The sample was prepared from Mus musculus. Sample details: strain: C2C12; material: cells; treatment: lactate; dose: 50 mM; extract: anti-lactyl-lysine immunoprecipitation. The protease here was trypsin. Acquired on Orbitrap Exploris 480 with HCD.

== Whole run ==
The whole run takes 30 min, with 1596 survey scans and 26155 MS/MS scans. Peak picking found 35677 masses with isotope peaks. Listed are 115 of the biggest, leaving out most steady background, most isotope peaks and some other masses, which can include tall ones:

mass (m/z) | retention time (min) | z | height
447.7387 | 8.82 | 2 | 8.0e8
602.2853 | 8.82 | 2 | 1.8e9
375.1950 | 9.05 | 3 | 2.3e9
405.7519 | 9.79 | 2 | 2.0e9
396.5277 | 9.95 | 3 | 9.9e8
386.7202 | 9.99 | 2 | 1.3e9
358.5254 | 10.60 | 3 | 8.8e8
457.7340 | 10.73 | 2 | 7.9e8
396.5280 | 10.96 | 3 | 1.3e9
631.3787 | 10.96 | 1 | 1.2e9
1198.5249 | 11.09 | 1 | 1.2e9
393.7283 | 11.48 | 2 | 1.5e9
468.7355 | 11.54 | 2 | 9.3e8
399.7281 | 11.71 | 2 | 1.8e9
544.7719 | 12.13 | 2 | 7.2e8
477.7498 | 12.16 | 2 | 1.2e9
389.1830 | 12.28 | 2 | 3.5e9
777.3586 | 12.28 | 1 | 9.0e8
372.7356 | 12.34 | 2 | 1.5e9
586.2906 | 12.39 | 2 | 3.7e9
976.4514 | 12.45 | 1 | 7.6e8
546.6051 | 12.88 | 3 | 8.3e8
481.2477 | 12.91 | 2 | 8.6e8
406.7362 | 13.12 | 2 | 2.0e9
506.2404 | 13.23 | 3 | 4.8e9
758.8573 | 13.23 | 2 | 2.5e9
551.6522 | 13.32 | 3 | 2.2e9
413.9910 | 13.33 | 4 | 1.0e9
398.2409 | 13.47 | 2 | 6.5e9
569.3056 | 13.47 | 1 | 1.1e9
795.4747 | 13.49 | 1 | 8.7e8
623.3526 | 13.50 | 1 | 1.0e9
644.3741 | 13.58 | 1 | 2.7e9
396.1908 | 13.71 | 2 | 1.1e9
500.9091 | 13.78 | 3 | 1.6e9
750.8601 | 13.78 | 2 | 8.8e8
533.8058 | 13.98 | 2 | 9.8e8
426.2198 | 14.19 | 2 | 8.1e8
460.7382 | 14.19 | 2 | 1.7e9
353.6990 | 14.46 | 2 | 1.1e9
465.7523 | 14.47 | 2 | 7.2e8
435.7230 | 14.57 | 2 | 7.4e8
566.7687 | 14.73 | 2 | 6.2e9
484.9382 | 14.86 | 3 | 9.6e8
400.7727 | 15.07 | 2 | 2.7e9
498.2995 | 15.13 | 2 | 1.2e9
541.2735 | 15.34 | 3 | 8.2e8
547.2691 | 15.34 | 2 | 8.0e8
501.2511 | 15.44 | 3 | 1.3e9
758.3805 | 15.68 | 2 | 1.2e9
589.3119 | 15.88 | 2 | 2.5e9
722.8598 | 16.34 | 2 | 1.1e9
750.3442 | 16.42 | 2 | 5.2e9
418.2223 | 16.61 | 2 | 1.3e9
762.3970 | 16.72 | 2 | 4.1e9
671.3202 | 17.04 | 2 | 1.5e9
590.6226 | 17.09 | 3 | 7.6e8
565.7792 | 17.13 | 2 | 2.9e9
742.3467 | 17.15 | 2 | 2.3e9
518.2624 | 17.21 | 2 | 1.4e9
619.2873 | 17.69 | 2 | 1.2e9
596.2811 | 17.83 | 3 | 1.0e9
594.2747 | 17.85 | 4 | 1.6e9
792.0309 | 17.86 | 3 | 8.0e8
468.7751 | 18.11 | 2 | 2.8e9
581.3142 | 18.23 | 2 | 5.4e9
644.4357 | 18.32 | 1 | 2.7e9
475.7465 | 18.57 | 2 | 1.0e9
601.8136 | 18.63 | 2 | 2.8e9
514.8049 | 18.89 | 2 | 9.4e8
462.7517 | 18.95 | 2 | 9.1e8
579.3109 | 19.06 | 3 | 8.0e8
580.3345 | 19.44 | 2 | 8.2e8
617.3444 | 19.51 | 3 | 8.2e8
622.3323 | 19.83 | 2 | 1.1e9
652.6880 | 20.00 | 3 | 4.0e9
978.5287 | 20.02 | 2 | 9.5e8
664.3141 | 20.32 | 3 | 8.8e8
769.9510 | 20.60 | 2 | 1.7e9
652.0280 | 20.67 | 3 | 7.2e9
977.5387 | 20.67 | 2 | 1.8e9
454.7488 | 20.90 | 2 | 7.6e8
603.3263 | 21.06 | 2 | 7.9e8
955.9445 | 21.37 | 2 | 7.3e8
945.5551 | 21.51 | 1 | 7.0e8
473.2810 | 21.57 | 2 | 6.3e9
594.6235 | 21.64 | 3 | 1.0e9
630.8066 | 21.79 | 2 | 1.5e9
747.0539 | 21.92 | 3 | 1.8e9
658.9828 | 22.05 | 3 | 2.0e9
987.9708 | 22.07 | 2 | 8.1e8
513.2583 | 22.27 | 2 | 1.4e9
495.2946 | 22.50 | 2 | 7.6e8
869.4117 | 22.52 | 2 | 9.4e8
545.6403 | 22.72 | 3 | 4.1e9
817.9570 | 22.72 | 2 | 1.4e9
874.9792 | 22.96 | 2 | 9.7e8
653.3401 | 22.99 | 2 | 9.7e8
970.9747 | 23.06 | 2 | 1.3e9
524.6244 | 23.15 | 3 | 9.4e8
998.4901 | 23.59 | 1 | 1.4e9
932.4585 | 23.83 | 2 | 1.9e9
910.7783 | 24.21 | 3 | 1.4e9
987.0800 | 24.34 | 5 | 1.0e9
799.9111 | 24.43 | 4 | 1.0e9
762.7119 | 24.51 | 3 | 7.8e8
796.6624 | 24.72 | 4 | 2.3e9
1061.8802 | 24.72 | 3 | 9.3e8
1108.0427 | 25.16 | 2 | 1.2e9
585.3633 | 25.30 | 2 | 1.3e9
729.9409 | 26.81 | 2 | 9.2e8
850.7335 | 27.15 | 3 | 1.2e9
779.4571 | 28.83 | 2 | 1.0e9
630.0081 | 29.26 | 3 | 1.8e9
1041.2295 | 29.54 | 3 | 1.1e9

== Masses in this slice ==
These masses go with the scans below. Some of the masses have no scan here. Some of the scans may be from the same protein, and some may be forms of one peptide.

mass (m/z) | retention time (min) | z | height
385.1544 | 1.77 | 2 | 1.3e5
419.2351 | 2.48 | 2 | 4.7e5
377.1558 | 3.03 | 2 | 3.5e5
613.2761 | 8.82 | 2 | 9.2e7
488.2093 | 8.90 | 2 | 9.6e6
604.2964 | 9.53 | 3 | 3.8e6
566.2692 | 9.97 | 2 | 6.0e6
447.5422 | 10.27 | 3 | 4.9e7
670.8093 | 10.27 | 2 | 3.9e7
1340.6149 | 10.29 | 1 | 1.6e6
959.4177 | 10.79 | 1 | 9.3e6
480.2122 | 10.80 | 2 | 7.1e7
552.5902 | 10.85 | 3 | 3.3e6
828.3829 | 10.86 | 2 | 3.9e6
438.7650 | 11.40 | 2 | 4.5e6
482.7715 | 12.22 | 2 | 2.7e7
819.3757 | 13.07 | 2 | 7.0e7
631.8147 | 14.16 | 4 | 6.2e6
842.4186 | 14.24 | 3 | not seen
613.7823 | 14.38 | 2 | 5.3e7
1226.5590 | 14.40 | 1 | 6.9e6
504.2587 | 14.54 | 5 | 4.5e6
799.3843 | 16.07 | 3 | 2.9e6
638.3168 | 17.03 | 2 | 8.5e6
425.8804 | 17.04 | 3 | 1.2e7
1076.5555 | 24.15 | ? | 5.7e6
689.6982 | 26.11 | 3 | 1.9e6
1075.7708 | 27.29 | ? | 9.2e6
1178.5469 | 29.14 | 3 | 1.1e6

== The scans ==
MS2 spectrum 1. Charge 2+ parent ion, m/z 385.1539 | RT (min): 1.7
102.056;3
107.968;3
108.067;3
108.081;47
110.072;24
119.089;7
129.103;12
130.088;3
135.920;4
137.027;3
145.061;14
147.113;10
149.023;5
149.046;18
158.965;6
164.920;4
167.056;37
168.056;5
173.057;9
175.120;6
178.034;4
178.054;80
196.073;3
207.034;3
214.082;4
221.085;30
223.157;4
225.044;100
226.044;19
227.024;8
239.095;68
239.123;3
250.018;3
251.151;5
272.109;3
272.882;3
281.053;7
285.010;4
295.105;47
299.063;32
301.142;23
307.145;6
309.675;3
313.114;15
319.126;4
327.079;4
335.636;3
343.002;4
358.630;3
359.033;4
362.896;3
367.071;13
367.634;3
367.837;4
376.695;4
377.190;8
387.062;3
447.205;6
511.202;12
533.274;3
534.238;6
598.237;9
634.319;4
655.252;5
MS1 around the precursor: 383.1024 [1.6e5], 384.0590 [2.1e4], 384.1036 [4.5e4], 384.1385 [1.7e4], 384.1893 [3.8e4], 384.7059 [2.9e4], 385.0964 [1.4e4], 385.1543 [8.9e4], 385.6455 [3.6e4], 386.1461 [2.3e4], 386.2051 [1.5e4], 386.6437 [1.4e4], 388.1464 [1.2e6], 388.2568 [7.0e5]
Sequence: NGSGM[Oxidation]C[Carbamidomethyl]K (high, 90%)
Matched peaks:
y1-H2O	129.103
y1-NH3	130.088
y1	147.113
y2	307.145
y6-H2O++	319.126
y4-CH4SO	447.205
y4	511.202
y5-CH4SO	534.238
y5	598.237
y6	655.252

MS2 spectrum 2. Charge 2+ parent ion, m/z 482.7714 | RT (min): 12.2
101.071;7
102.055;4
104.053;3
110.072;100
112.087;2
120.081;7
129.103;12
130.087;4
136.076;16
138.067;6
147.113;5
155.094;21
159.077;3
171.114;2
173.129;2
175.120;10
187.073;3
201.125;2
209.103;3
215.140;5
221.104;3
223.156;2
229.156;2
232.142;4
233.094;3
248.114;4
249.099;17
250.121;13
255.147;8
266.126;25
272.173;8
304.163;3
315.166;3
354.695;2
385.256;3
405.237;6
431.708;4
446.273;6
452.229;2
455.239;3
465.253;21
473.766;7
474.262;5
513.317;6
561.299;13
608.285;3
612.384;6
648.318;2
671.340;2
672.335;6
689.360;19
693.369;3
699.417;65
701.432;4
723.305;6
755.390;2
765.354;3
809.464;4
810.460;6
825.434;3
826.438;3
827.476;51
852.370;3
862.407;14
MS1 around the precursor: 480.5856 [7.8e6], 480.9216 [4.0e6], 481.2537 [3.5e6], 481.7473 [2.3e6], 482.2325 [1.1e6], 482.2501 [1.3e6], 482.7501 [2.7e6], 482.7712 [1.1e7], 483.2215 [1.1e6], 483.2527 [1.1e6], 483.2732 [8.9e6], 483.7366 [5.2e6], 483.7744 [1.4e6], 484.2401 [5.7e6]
Sequence: HQSVQLPR (very high, 99%)
Matched peaks:
Imm-Q	101.071
Imm-H	110.072
Imm-R-NH3	112.087
y1	175.120
b2-H2O	248.114
b2-NH3	249.099
y2-NH3	255.147
b2	266.126
y2	272.173
int QSV	315.166
y3	385.256
y7-H2O++	405.237
b4	452.229
p-H2O++	473.766
p-NH3++	474.262
y4	513.317
y5	612.384
b6	693.369
y6	699.417
y7-H2O	809.464
y7	827.476

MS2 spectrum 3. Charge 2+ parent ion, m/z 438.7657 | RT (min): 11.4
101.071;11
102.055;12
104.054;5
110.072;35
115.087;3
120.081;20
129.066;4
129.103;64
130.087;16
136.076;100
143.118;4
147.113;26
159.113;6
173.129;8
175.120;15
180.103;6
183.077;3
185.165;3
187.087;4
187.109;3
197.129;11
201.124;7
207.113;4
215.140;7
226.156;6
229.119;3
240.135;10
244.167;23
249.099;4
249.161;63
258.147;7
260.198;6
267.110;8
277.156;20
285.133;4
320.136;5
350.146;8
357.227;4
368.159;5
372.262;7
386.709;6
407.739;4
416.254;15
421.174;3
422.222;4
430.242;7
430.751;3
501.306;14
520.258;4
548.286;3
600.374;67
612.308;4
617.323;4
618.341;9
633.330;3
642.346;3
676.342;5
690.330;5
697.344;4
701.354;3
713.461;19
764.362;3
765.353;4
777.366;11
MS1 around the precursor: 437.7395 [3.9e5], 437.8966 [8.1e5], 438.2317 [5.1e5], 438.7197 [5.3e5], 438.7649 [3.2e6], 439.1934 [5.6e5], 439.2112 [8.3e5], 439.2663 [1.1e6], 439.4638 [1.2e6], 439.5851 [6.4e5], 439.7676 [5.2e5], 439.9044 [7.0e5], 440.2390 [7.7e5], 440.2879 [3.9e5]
Sequence: YLVEKPK (very high, 99%)
Matched peaks:
Imm-E	102.055
y1-H2O	129.103
y1-NH3	130.087
Imm-Y	136.076
y1	147.113
int VE-CO	201.124
y2-H2O	226.156
int VE	229.119
int EK-H2O	240.135
y2	244.167
a2	249.161
int EK	258.147
b2	277.156
y3	372.262
y4	501.306
y5	600.374
y6	713.461

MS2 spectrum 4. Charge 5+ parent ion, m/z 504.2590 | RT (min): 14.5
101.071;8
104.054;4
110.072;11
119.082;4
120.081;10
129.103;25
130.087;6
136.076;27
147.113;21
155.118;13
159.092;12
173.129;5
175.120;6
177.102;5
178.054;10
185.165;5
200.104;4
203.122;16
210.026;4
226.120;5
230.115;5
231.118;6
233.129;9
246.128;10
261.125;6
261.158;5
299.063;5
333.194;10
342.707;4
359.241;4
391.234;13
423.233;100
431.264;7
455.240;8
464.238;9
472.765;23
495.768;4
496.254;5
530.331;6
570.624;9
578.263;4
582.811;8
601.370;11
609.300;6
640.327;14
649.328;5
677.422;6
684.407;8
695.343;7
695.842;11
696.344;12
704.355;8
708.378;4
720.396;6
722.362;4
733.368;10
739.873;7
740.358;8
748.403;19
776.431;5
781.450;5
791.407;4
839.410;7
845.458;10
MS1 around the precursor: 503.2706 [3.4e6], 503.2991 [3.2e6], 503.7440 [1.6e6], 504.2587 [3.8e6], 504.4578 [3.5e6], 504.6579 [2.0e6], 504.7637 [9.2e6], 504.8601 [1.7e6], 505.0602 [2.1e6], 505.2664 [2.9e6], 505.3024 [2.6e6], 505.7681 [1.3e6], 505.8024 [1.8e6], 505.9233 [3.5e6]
Sequence: VMVTHGVDVTAQDSSGHSALHVAAK (high, 90%)
Matched peaks:
Imm-Q	101.071
Imm-M	104.054
Imm-H	110.072
y1-H2O	129.103
y1-NH3	130.087
y1	147.113
a2	203.122
b2	231.118
y12++	582.811
y13++	640.327
y14-H2O++	695.343
y14-NH3++	695.842
y21+++	696.344
y14++	704.355
y15++	739.873
b8	839.410

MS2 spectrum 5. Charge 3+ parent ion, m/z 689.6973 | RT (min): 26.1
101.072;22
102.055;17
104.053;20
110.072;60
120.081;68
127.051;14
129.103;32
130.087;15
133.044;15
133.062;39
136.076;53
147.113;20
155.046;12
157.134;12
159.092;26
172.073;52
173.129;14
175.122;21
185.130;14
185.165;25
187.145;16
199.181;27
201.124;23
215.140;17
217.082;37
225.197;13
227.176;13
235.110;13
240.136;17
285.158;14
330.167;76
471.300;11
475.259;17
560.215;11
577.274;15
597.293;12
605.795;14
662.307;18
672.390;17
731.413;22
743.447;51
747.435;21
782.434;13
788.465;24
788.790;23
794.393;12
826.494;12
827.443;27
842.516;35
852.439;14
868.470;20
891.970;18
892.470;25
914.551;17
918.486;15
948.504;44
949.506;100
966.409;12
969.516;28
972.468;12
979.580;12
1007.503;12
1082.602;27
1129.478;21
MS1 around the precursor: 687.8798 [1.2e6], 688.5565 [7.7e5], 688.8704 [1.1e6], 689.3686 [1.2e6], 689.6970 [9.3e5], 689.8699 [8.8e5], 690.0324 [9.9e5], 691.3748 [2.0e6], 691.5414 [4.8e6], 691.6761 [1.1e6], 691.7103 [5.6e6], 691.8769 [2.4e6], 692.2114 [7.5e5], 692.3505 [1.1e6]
Sequence: GNLEC[Carbamidomethyl]LNAILTHGIDVATR (very high, 99%)
Matched peaks:
Imm-E	102.055
Imm-H	110.072
Imm-C(cam)	133.044
b2-NH3	155.046
b2	172.073
y1	175.122
b3	285.158
y7	731.413
y14++	747.435
y15++	827.443
b16-NH3++	852.439
y8	868.470
y16++	891.970
y16++ iso1	892.470
y17++	948.504
y9	969.516
y10	1082.602

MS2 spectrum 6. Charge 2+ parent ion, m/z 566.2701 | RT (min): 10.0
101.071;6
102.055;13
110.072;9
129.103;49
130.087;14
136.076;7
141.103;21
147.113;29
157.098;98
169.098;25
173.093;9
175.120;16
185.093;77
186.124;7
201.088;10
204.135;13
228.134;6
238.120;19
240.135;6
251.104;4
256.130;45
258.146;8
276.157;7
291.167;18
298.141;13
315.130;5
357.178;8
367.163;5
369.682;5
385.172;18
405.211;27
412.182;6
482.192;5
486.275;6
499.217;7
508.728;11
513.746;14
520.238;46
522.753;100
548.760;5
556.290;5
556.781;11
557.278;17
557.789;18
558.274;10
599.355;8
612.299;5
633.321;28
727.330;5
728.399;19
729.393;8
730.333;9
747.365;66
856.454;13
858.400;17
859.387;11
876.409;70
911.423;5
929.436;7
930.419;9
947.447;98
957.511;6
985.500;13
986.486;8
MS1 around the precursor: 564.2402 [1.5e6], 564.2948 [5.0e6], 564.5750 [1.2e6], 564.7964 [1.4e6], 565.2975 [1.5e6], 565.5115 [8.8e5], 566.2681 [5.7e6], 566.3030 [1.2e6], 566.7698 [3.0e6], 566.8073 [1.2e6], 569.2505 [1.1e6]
Sequence: SPAENIDNSGK (very high, 99%)
Matched peaks:
Imm-E	102.055
y1-H2O	129.103
y1-NH3	130.087
int PA-CO	141.103
y1	147.113
a2	157.098
int PA	169.098
int AE-CO	173.093
b2	185.093
y2-H2O	186.124
int AE	201.088
y2	204.135
a3	228.134
b3-H2O	238.120
b3	256.130
y3	291.167
int PAE	298.141
int AEN	315.130
a4	357.178
b4-H2O	367.163
b4	385.172
y4	405.211
int PAEN	412.182
b5-NH3	482.192
b5	499.217
y10-H2O++	513.746
y5	520.238
y10++	522.753
b6	612.299
y6	633.321
b7	727.330
y7-NH3	730.333
y7	747.365
y8-H2O	858.400
y8-NH3	859.387
y8	876.409
y9-H2O	929.436
y9-NH3	930.419
y9	947.447

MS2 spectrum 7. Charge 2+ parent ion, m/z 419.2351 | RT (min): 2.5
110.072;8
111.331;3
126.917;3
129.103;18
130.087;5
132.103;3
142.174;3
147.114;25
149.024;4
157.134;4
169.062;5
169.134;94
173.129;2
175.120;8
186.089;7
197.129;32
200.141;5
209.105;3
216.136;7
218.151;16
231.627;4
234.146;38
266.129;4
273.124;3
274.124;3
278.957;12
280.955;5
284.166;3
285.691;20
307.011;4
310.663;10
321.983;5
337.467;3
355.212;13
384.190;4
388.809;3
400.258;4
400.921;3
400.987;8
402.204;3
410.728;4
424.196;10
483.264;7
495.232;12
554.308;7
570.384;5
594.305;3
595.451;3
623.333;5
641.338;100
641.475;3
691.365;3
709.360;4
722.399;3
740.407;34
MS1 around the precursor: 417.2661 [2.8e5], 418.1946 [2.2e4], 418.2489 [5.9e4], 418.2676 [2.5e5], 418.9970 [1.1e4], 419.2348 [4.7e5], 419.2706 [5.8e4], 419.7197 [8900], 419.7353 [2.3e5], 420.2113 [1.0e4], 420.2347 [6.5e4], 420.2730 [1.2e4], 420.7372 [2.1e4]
Sequence: PVSAQHAK (very high, 99%)
Matched peaks:
Imm-H	110.072
y1-H2O	129.103
y1-NH3	130.087
y1	147.114
a2	169.134
b2	197.129
y2-H2O	200.141
int HA	209.105
y2	218.151
int QH	266.129
b3	284.166
b6++	310.663
y3	355.212
p-NH3++	410.728
int SAQH	424.196
b5	483.264
y5	554.308
y6-H2O	623.333
y6	641.338
b7	691.365
y7-H2O	722.399
y7	740.407

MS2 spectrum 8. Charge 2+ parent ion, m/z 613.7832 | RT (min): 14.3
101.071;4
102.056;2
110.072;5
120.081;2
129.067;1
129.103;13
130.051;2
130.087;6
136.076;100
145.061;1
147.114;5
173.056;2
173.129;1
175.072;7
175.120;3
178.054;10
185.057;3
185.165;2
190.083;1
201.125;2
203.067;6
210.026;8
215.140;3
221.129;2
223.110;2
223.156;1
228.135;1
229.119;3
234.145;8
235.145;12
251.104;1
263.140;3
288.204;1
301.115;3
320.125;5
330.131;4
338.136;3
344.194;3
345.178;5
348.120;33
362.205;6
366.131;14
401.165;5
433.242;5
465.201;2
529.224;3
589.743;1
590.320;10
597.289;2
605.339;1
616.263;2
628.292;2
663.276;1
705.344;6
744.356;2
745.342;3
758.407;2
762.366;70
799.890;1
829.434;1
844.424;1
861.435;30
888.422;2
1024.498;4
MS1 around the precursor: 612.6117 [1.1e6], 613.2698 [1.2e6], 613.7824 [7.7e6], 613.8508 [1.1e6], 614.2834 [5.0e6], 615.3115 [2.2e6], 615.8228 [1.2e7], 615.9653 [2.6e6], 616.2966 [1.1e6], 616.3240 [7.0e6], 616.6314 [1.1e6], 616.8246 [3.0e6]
Sequence: DSYVGDEARSK (high, 90%)
Matched peaks:
Imm-E	102.056
y1-H2O	129.103
y1-NH3	130.087
Imm-Y	136.076
int GD-CO	145.061
y1	147.114
int GD	173.056
a2	175.072
b2-H2O	185.057
b2	203.067
y2	234.145
int YV-CO	235.145
int SY	251.104
int YV	263.140
a3	338.136
b3-H2O	348.120
b3	366.131
int VGDE	401.165
b4	465.201
y5	590.320
y6	705.344
y7-H2O	744.356
y7-NH3	745.342
y7	762.366
y8-NH3	844.424
y8	861.435
y9	1024.498

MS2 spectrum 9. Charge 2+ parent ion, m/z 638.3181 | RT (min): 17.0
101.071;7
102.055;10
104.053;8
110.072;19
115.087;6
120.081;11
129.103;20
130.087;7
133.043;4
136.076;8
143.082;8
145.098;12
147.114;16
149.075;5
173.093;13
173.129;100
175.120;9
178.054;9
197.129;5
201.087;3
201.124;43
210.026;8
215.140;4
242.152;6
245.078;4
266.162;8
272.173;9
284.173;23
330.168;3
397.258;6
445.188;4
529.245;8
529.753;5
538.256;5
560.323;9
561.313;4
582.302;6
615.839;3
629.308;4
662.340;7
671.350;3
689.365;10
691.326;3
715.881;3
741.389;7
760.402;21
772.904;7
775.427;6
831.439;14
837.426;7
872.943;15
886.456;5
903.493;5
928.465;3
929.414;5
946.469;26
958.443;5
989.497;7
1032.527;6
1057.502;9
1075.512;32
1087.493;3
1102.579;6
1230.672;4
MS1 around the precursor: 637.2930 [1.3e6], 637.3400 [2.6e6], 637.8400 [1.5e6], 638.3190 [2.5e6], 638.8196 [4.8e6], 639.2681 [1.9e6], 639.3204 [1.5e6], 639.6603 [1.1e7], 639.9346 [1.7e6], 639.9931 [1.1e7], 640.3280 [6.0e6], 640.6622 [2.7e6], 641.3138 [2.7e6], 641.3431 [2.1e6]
Sequence: SLEDAAEYIHK (very high, 99%)
Matched peaks:
Imm-E	102.055
Imm-H	110.072
int AA-CO	115.087
y1-H2O	129.103
y1-NH3	130.087
Imm-Y	136.076
int AA	143.082
y1	147.114
int AE-CO	173.093
a2	173.129
int AE	201.087
b2	201.124
int ED	245.078
y2-H2O	266.162
y2	284.173
b3	330.168
y3	397.258
y9++	538.256
y4	560.323
p-H2O++	629.308
y5-H2O	671.350
y5	689.365
y6	760.402
y7	831.439
y8-H2O	928.465
y8	946.469
y9-H2O	1057.502
y9	1075.512

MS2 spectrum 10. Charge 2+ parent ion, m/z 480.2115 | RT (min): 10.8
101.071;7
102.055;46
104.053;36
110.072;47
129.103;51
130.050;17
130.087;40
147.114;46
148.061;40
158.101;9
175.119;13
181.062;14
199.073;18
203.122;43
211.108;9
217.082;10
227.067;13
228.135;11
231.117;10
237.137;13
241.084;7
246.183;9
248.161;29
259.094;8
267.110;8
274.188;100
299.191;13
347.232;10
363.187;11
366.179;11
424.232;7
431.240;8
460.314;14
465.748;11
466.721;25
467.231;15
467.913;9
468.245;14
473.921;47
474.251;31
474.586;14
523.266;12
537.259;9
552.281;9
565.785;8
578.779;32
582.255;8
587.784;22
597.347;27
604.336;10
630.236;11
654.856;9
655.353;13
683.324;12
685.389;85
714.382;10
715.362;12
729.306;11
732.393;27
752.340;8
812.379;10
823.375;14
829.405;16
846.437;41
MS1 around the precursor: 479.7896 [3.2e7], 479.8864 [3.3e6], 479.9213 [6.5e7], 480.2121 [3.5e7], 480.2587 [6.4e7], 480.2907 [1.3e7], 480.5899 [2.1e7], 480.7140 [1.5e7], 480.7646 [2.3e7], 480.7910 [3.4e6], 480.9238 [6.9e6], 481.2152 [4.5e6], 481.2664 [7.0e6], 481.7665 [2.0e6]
Sequence: MVVHESEE (high, 95%)
Matched peaks:
Imm-E	102.055
Imm-M	104.053
Imm-H	110.072
y1-H2O	130.050
y1	148.061
a2	203.122
b2	231.117
y2-H2O	259.094
y5	630.236
b6	683.324
y6	729.306

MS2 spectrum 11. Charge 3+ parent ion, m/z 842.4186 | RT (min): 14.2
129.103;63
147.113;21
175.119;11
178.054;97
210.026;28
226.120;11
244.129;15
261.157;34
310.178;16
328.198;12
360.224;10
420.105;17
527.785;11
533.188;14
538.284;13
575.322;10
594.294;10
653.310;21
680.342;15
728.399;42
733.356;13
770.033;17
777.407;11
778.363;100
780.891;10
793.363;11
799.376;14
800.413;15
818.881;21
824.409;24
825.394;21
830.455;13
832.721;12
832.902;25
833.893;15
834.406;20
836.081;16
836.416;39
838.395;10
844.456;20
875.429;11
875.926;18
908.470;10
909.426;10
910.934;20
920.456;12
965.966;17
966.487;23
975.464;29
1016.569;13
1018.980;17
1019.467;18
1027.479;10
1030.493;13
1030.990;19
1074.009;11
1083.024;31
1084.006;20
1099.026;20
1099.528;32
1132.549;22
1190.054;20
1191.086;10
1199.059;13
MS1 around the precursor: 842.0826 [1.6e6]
Sequence: KAQHELEEAEERADIAESQVNK with an M+1 precursor (very high, 99%)
Matched peaks:
y1-H2O	129.103
y1	147.113
y2-NH3	244.129
y2	261.157
b3	328.198
y3	360.224
y5	575.322
b5	594.294
y12++	680.342
b14++	818.881
p-H2O+++	836.081
b7	836.416
b15++	875.429
b15++ iso1	875.926
y16++	909.426
b16++	910.934
y17++	965.966
b17++	975.464
b18++	1018.980
b9-NH3	1019.467
y18++	1030.493
y18++ iso1	1030.990
b19-H2O++	1074.009
b19++	1083.024
y19++	1099.026
y19++ iso1	1099.528
b20++	1132.549
y21-NH3++	1190.054

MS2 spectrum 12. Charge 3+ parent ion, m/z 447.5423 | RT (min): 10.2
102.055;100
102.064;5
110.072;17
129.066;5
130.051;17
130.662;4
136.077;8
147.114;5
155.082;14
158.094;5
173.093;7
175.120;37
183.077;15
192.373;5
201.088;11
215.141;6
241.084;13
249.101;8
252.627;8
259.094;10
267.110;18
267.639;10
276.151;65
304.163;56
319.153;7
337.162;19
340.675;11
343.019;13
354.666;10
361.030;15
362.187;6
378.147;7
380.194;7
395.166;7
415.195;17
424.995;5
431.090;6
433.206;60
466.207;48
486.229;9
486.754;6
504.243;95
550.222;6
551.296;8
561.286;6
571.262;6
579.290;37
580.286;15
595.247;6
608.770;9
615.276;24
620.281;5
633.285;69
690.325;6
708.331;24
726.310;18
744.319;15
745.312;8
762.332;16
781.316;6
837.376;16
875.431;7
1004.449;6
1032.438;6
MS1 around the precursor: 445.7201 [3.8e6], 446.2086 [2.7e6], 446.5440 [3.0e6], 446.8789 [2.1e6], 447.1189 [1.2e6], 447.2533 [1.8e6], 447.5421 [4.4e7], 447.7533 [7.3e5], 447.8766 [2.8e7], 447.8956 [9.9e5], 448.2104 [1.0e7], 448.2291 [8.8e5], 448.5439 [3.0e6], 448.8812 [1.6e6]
Sequence: AQHELEEAEER (very high, 99%)
Matched peaks:
Imm-E	102.055
Imm-H	110.072
y1-NH3	158.094
int EA-CO	173.093
y1	175.120
b2-NH3	183.077
int EA	201.088
int EE-H2O	241.084
int HE-H2O	249.101
y4++	252.627
int EE	259.094
int HE	267.110
y2	304.163
b3-H2O	319.153
b3	337.162
b6++	354.666
int HEL-H2O	362.187
int HEL	380.194
int QHE	395.166
y3-H2O	415.195
y3	433.206
b4	466.207
y4-H2O	486.229
y4	504.243
a5	551.296
b5-H2O	561.286
y9++	571.262
b5	579.290
y5-H2O	615.276
y5	633.285
b6-H2O	690.325
b6	708.331
y6-H2O	744.319
y6	762.332
b7	837.376
y8	1004.449

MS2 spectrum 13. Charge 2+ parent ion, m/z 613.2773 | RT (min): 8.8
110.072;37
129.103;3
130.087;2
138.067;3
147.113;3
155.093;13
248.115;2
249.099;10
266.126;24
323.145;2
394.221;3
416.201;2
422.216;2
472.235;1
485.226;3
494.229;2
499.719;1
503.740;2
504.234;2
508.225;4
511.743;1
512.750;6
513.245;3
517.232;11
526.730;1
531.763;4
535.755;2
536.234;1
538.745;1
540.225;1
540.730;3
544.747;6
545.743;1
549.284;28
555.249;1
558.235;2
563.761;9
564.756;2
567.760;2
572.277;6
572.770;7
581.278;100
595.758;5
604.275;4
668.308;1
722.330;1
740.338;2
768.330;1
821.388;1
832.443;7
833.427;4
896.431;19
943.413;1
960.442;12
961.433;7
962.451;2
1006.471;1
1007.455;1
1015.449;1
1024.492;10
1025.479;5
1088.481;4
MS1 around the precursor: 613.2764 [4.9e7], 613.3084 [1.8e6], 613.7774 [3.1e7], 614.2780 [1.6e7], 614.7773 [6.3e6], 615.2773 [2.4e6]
Sequence: unidentified

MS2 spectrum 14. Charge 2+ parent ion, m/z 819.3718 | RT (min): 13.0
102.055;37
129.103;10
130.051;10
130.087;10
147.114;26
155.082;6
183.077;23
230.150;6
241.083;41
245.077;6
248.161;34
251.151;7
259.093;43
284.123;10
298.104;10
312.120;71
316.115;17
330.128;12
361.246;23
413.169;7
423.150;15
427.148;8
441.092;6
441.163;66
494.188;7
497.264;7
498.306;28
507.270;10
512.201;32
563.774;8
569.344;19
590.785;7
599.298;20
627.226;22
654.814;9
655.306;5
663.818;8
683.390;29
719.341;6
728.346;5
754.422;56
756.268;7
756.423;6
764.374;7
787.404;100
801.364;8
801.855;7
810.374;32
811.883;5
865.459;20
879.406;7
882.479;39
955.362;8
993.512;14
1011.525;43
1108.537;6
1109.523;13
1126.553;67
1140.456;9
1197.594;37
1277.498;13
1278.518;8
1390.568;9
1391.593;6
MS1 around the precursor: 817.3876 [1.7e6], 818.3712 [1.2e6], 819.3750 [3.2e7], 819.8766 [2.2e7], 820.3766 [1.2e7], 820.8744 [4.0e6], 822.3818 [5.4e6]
Sequence: [Gln->pyro-Glu]-QAEEADEQANAHLTK (high, 90%)
Matched peaks:
Imm-E	102.055
y1-H2O	129.103
y1-NH3	130.087
y1	147.114
a2	155.082
b2	183.077
y2-H2O	230.150
int EE-H2O	241.083
int DE	245.077
y2	248.161
int HL	251.151
int EE	259.093
a3	284.123
int EAD-H2O	298.104
b3	312.120
int EAD	316.115
int AEE	330.128
y3	361.246
a4	413.169
b4-H2O	423.150
b4	441.163
b5-H2O	494.188
y9-H2O++	497.264
y4	498.306
b5	512.201
y10++	563.774
y5	569.344
y11-NH3++	590.785
y11++	599.298
b6	627.226
y12-H2O++	654.814
y12-NH3++	655.306
y12++	663.818
y6	683.390
y13-H2O++	719.341
y13++	728.346
y7	754.422
b7	756.268
p-H2O++	810.374
y8-NH3	865.459
y8	882.479
b9	955.362
y9-H2O	993.512
y9	1011.525
y10-H2O	1108.537
y10-NH3	1109.523
y10	1126.553
b11	1140.456
y11	1197.594
b12	1277.498

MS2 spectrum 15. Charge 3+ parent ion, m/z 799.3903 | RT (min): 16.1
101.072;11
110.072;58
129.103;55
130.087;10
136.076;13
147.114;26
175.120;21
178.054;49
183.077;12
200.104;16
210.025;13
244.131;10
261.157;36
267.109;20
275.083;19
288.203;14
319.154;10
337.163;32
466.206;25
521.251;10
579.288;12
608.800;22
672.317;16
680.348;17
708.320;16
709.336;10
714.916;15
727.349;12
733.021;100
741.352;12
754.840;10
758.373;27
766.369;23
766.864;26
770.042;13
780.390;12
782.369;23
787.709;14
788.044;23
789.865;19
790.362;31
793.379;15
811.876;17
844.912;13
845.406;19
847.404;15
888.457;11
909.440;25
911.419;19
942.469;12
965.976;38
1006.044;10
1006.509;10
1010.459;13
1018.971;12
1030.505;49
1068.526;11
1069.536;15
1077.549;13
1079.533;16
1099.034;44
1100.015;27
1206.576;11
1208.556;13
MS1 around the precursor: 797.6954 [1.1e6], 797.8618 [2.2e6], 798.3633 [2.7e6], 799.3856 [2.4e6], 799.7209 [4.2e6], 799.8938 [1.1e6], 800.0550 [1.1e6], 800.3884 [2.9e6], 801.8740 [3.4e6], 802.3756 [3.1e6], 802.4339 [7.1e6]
Compared with scan 12, the neutral mass is about 1055.54 Da heavier. The peaks in common include scan 12's b3, b4 and b5. Moved by the same mass, divided by the ion's charge: that scan's y4++ to 780.390 (y14++ here), y9++ to 1099.034 (y19++ here).
Sequence: AQHELEEAEERADIAESQVNK (high, 90%)
Matched peaks:
Imm-Q	101.072
Imm-H	110.072
y1-H2O	129.103
y1-NH3	130.087
y1	147.114
b2-NH3	183.077
b2	200.104
y2-NH3	244.131
y2	261.157
int HE	267.109
b3-H2O	319.154
b3	337.163
b4	466.206
b5	579.288
y12++	680.348
y19+++	733.021
b13++	754.840
y7-NH3	758.373
y14++	780.390
p-H2O+++	793.379
y15++	844.912
y16++	909.440
b16++	911.419
y17++	965.976
b18-NH3++	1010.459
b18++	1018.971
y18++	1030.505
y19++	1099.034

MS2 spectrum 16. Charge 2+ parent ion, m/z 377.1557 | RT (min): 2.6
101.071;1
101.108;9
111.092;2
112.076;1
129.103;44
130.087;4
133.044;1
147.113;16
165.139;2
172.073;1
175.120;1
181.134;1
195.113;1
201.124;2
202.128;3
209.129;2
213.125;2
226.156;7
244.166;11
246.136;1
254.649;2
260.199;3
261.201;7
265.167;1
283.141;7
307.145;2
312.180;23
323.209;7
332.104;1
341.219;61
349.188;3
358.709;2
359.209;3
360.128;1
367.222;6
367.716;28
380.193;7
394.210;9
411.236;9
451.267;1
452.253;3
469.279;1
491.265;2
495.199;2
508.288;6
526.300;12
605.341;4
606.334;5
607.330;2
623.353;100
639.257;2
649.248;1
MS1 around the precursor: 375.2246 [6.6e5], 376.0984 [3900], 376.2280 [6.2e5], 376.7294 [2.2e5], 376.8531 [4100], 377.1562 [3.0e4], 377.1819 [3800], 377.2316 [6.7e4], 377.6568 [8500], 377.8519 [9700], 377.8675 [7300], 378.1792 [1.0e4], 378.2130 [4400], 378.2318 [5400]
Compared with scan 1, the neutral mass is about 16.00 Da lighter. Recurring here: that scan's y1 and y2. Moved by the same mass: that scan's y4 to 495.199, y6 to 639.257.
Sequence: NGSGMC[Carbamidomethyl]K (moderate, 75%)
Matched peaks:
Imm-K	101.108
y1-H2O	129.103
y1-NH3	130.087
Imm-C(cam)	133.044
y1	147.113
b2	172.073
y2	307.145
y4	495.199
y6	639.257

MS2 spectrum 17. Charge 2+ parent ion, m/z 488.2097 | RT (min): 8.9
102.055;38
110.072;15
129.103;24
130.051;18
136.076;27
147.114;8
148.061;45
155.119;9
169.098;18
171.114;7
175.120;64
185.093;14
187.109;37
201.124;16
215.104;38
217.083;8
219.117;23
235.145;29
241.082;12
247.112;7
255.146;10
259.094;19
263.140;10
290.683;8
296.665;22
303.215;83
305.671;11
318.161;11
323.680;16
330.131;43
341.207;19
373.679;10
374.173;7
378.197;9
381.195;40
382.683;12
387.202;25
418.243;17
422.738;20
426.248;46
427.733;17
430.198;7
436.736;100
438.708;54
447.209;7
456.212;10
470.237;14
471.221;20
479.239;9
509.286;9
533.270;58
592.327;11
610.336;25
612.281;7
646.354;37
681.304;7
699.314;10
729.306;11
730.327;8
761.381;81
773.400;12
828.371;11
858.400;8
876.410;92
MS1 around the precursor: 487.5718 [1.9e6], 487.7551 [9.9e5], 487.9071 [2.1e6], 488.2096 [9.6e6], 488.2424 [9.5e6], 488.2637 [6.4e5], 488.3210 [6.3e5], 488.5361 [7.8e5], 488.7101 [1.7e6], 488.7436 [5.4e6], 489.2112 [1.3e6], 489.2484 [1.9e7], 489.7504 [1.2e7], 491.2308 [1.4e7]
Compared with scan 10, the neutral mass is about 16.00 Da heavier. The peaks in common include that scan's y1 and y6. Shifted by that mass: scan 10's b2 to 247.112, b6 to 699.314.
Sequence: M[Oxidation]VVHESEE (high, 90%)
Matched peaks:
Imm-E	102.055
Imm-H	110.072
y1-H2O	130.051
y1	148.061
a2	219.117
b2	247.112
y2-H2O	259.094
p-CH4SO++	456.212
b5	612.281
b6-H2O	681.304
b6	699.314
y6	729.306
Probable co-eluting peptide: VDDIDDKR (2+, m/z 488.24): y1 175.120, b2 215.104, y2 303.215, b3 330.131, y3 418.243, y4 533.270, y5 646.354, y6 761.381, y7 876.410

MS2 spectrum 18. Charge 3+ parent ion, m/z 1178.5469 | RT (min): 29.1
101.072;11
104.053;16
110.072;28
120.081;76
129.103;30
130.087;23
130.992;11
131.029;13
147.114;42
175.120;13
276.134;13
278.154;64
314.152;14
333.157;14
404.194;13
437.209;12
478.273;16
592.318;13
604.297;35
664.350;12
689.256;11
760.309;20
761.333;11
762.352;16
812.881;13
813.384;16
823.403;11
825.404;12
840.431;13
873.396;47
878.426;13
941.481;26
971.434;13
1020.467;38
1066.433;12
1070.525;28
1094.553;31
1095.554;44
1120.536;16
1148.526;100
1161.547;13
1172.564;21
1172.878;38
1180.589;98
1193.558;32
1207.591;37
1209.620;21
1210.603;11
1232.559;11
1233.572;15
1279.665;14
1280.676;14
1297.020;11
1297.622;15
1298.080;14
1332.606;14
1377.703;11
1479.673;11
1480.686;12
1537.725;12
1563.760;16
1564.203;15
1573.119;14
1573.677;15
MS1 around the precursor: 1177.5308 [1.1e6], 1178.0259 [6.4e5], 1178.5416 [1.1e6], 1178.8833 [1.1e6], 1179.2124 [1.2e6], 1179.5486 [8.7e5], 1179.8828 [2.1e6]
Sequence: FRC[Carbamidomethyl]P[Oxidation]EALFQ[Ammonia-loss]PSFLGMESC[Carbamidomethyl]GIHETTFNSIMK (low, 40%)
Matched peaks:
Imm-M	104.053
Imm-H	110.072
Imm-F	120.081
y1-H2O	129.103
y1-NH3	130.087
y1	147.114
y2	278.154
b7-NH3++	437.209
y4	478.273
y5	592.318
y10++	604.297
b6-NH3	760.309
y14++	812.881
y14++ iso1	813.384
y7-NH3	823.403
b14++	825.404
y7	840.431
b7-NH3	873.396
y8	941.481
y17++	971.434
b8-NH3	1020.467
y9	1070.525
a9	1120.536
b9	1148.526
p-NH3+++	1172.878
y21++	1193.558
y10	1207.591
b21++	1232.559
b11	1332.606
y12	1377.703
b12	1479.673
b12 iso1	1480.686
y13	1537.725

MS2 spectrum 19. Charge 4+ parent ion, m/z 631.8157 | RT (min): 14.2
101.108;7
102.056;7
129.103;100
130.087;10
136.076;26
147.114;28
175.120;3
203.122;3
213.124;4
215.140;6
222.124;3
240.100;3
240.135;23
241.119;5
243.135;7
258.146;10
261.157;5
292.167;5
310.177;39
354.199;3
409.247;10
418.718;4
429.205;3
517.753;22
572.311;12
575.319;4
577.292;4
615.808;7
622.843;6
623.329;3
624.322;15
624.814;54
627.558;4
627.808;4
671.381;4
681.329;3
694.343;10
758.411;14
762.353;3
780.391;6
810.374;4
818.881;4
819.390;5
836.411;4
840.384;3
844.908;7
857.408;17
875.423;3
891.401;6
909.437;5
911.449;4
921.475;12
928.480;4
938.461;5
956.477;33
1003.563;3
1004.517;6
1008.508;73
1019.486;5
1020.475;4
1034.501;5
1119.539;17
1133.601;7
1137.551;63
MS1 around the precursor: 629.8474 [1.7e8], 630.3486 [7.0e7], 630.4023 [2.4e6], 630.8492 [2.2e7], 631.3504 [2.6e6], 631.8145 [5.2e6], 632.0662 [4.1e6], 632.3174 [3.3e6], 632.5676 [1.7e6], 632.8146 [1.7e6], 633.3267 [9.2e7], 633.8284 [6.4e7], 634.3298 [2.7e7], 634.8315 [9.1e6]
Compared with scan 15, the neutral mass is about 128.08 Da heavier. Shared peaks include that scan's y1, y2, y14++, y15++ and y16++. Shifted by that mass, divided by the ion's charge: that scan's b13++ to 818.881 (b14++ here).
Sequence: KAQHELEEAEERADIAESQVNK (high, 90%)
Matched peaks:
a1	101.108
Imm-E	102.056
y1-H2O	129.103
y1-NH3	130.087
y1	147.114
y2	261.157
b6++	354.199
b7++	418.718
y5	575.319
p-NH3++++	627.558
p-NH3++++ iso1	627.808
y14++	780.391
b14-NH3++	810.374
b14++	818.881
b7-NH3	819.390
b7	836.411
y15++	844.908
b15++	875.423
y16++	909.437
b9-NH3	1019.486

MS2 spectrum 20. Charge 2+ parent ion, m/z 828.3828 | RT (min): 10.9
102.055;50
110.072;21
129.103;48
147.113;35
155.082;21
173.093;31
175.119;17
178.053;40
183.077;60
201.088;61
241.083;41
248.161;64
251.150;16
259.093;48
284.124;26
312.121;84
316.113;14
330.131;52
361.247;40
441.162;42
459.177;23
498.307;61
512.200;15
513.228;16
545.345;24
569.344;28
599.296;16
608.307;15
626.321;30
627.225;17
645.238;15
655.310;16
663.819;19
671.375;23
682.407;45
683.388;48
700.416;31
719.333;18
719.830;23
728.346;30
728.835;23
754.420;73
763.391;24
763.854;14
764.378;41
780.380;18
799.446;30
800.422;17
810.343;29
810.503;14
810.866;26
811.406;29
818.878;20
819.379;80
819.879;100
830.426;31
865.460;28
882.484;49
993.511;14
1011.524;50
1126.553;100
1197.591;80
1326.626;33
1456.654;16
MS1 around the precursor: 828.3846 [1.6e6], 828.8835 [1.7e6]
Relative to scan 14, this peptide measures about 18.02 Da heavier. The peaks in common include that scan's y7, y8, y9, y10, y11, y11++, y12++ and y13++. Moved by the same mass: scan 14's b4 to 459.177, b6 to 645.238.
Sequence: Q[Deamidated]AEEADEQANAHLTK (very high, 99%)
Matched peaks:
a1	102.055
Imm-H	110.072
y1-H2O	129.103
y1	147.113
a2	173.093
b2-H2O	183.077
b2	201.088
int EE-H2O	241.083
y2	248.161
int HL	251.150
int EE	259.093
b3-H2O	312.121
int EAD	316.113
b3	330.131
y3	361.247
b4-H2O	441.162
b4	459.177
y4	498.307
b5-H2O	512.200
y5	569.344
y11++	599.296
b6-H2O	627.225
b6	645.238
y12-NH3++	655.310
y12++	663.819
y6	683.388
y13-H2O++	719.333
y13-NH3++	719.830
y13++	728.346
y7	754.420
y14++	763.854
p-H2O++	819.379
p-NH3++	819.879
y8-NH3	865.460
y8	882.484
y9-H2O	993.511
y9	1011.524
y10	1126.553
y11	1197.591
y12	1326.626

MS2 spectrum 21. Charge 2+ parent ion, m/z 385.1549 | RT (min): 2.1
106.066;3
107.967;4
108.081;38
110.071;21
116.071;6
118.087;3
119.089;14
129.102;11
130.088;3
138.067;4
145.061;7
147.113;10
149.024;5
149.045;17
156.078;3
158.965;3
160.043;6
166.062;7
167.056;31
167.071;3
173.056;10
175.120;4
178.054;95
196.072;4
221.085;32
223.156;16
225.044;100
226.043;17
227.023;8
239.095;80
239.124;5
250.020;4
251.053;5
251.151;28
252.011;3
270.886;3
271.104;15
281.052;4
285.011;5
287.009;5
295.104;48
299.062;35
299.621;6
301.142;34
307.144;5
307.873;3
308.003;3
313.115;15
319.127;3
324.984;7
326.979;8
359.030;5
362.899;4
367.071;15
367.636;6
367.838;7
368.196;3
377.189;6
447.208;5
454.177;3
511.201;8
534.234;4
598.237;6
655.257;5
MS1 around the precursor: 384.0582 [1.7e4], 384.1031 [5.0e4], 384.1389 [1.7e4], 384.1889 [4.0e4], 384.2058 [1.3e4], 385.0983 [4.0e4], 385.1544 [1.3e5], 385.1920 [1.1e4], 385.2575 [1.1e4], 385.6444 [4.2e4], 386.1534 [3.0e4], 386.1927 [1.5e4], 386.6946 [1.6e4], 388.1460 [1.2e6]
Same precursor as scan 1 and at about the same time. The peaks in common include scan 1's y1, y2, y4, y5 and y6.
Sequence: NGSGM[Oxidation]C[Carbamidomethyl]K (high, 90%)
Matched peaks:
y1-H2O	129.102
y1-NH3	130.088
y1	147.113
y5++	299.621
y2	307.144
y6-H2O++	319.127
y4-CH4SO	447.208
y3	454.177
y4	511.201
y5-CH4SO	534.234
y5	598.237
y6	655.257

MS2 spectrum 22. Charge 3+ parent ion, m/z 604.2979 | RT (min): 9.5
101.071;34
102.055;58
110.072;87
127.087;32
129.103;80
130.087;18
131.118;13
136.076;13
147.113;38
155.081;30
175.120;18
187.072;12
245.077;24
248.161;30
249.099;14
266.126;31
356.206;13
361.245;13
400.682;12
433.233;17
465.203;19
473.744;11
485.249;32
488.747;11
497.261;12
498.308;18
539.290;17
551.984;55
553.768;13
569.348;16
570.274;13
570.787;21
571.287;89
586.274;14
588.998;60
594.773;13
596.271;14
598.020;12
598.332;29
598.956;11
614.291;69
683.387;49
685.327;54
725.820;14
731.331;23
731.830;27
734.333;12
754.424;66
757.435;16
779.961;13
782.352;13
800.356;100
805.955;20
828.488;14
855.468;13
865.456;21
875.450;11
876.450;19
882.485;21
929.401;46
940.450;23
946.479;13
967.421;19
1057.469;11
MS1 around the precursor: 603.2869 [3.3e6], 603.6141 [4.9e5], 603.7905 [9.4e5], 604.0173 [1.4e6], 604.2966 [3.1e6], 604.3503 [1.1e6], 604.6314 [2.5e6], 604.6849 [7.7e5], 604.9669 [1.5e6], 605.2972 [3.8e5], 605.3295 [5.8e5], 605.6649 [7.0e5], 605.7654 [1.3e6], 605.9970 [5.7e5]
Relative to scan 20, this peptide measures about 155.12 Da heavier. Shared peaks include scan 20's y1, y2, y3, y4, y5, y6, y7 and y8. Moved by the same mass: that scan's b2 to 356.206 (b3 here), b3 to 485.249 (b4 here), b4 to 614.291 (b5 here), b6 to 800.356 (b7 here).
Sequence: RQAEEADEQANAHLTK (very high, 99%)
Matched peaks:
Imm-Q	101.071
Imm-E	102.055
Imm-H	110.072
y1-H2O	129.103
y1-NH3	130.087
y1	147.113
int AD	187.072
int DE	245.077
y2	248.161
b3	356.206
y3	361.245
b7++	400.682
y8-NH3++	433.233
b8++	465.203
b4	485.249
y9-H2O++	497.261
y4	498.308
y5	569.348
b5	614.291
y6	683.387
b6	685.327
b13++	725.820
y7	754.424
b7	800.356
y8-NH3	865.456
y8	882.485
b8	929.401

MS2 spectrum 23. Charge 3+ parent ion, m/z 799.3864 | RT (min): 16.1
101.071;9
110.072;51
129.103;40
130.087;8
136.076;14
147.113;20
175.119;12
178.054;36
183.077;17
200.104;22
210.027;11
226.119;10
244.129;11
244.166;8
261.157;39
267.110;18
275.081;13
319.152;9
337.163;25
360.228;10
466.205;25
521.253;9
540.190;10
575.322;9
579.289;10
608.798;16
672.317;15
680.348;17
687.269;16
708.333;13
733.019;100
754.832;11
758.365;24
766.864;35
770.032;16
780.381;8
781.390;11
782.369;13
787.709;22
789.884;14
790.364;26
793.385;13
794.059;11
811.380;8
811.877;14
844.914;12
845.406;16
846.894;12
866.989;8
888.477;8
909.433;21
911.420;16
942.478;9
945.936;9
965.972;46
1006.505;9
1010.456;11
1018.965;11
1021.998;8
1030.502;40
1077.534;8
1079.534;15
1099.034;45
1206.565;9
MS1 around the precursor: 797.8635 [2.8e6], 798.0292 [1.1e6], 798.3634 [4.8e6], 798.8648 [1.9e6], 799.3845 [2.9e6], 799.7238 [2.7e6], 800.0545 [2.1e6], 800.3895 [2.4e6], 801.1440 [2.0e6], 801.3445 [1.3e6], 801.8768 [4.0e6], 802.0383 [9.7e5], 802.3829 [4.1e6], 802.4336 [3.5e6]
The same precursor as scan 15 and at about the same time. Shared peaks include scan 15's y12++, y14++, y15++, y16++, y17++, y18++, y19++ and y19+++.
Sequence: AQHELEEAEERADIAESQVNK (very high, 99%)
Matched peaks:
Imm-Q	101.071
Imm-H	110.072
y1-H2O	129.103
y1-NH3	130.087
y1	147.113
b2-NH3	183.077
b2	200.104
y2-NH3	244.129
y2	261.157
int HE	267.110
b3-H2O	319.152
b3	337.163
y3	360.228
b4	466.205
y5	575.322
b5	579.289
y12++	680.348
b6	708.333
y19+++	733.019
b13++	754.832
y7-NH3	758.365
y14++	780.381
p-H2O+++	793.385
b14++	811.380
b14++ iso1	811.877
y15++	844.914
b15++	846.894
y8	888.477
y16++	909.433
b16++	911.420
b17-H2O++	945.936
y17++	965.972
b18-NH3++	1010.456
b18++	1018.965
y18-NH3++	1021.998
y18++	1030.502
y19++	1099.034

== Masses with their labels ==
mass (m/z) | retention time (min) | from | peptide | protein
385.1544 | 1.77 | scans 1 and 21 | NGSGM[Oxidation]C[Carbamidomethyl]K | Actb (or a close relative)
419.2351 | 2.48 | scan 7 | PVSAQHAK | Ptbp1
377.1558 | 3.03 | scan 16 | NGSGMC[Carbamidomethyl]K (uncertain) | Actb (or a close relative), if the peptide is right
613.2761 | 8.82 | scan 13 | unassigned | -
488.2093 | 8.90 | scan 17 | M[Oxidation]VVHESEE | Myh3
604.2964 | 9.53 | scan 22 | RQAEEADEQANAHLTK | Myh3
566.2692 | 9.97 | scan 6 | SPAENIDNSGK | Rai14
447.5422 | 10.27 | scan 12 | AQHELEEAEER | Myh3
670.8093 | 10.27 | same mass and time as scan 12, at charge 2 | AQHELEEAEER | Myh3
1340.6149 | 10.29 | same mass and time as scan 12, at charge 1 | AQHELEEAEER | Myh3
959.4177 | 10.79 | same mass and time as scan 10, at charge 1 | MVVHESEE | Myh3
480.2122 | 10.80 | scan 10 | MVVHESEE | Myh3
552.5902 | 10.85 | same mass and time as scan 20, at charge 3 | Q[Deamidated]AEEADEQANAHLTK | Myh3
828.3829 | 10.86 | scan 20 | Q[Deamidated]AEEADEQANAHLTK | Myh3
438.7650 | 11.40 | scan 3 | YLVEKPK | Actr10
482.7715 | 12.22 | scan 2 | HQSVQLPR | Ptbp1
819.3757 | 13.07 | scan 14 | [Gln->pyro-Glu]-QAEEADEQANAHLTK | Myh3
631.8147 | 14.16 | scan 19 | KAQHELEEAEERADIAESQVNK | Myh3
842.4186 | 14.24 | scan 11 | KAQHELEEAEERADIAESQVNK with an M+1 precursor | Myh3
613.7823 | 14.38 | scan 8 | DSYVGDEARSK | a variant or close relative of Actb
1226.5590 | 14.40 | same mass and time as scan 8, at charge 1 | DSYVGDEARSK | a variant or close relative of Actb
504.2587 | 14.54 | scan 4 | VMVTHGVDVTAQDSSGHSALHVAAK | Rai14
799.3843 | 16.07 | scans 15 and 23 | AQHELEEAEERADIAESQVNK | Myh3
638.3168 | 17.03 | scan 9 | SLEDAAEYIHK | Rai14
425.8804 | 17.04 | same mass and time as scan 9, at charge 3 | SLEDAAEYIHK | Rai14
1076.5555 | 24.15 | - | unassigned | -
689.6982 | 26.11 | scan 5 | GNLEC[Carbamidomethyl]LNAILTHGIDVATR | Uaca
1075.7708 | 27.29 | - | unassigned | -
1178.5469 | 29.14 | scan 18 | FRC[Carbamidomethyl]P[Oxidation]EALFQ[Ammonia-loss]PSFLGMESC[Carbamidomethyl]GIHETTFNSIMK (only a guess) | Actb (or a close relative), if the peptide is right

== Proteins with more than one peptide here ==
- Scans 1, 8 and 21: 2 peptides of Actin, cytoplasmic 1 (Actb, P60710) or of its close relatives. Scans 16 and 18 may belong here too.
- Scans 2 and 7: 2 peptides of Polypyrimidine tract-binding protein 1 (Ptbp1, P17225). These scans cover residues 230-237 and 435-442 of its 555 residues.
- Scans 4, 6 and 9: 3 peptides of Ankycorbin (Rai14, Q9EP71). These scans cover residues 71-95, 110-120 and 667-677 of its 979 residues.
- Scans 10, 11, 12, 14, 15, 17, 19, 20, 22 and 23: 6 peptides of Myosin-3 (Myh3, P13541). These scans cover residues 1881-1896, 1899-1920 and 1933-1940 of its 1940 residues.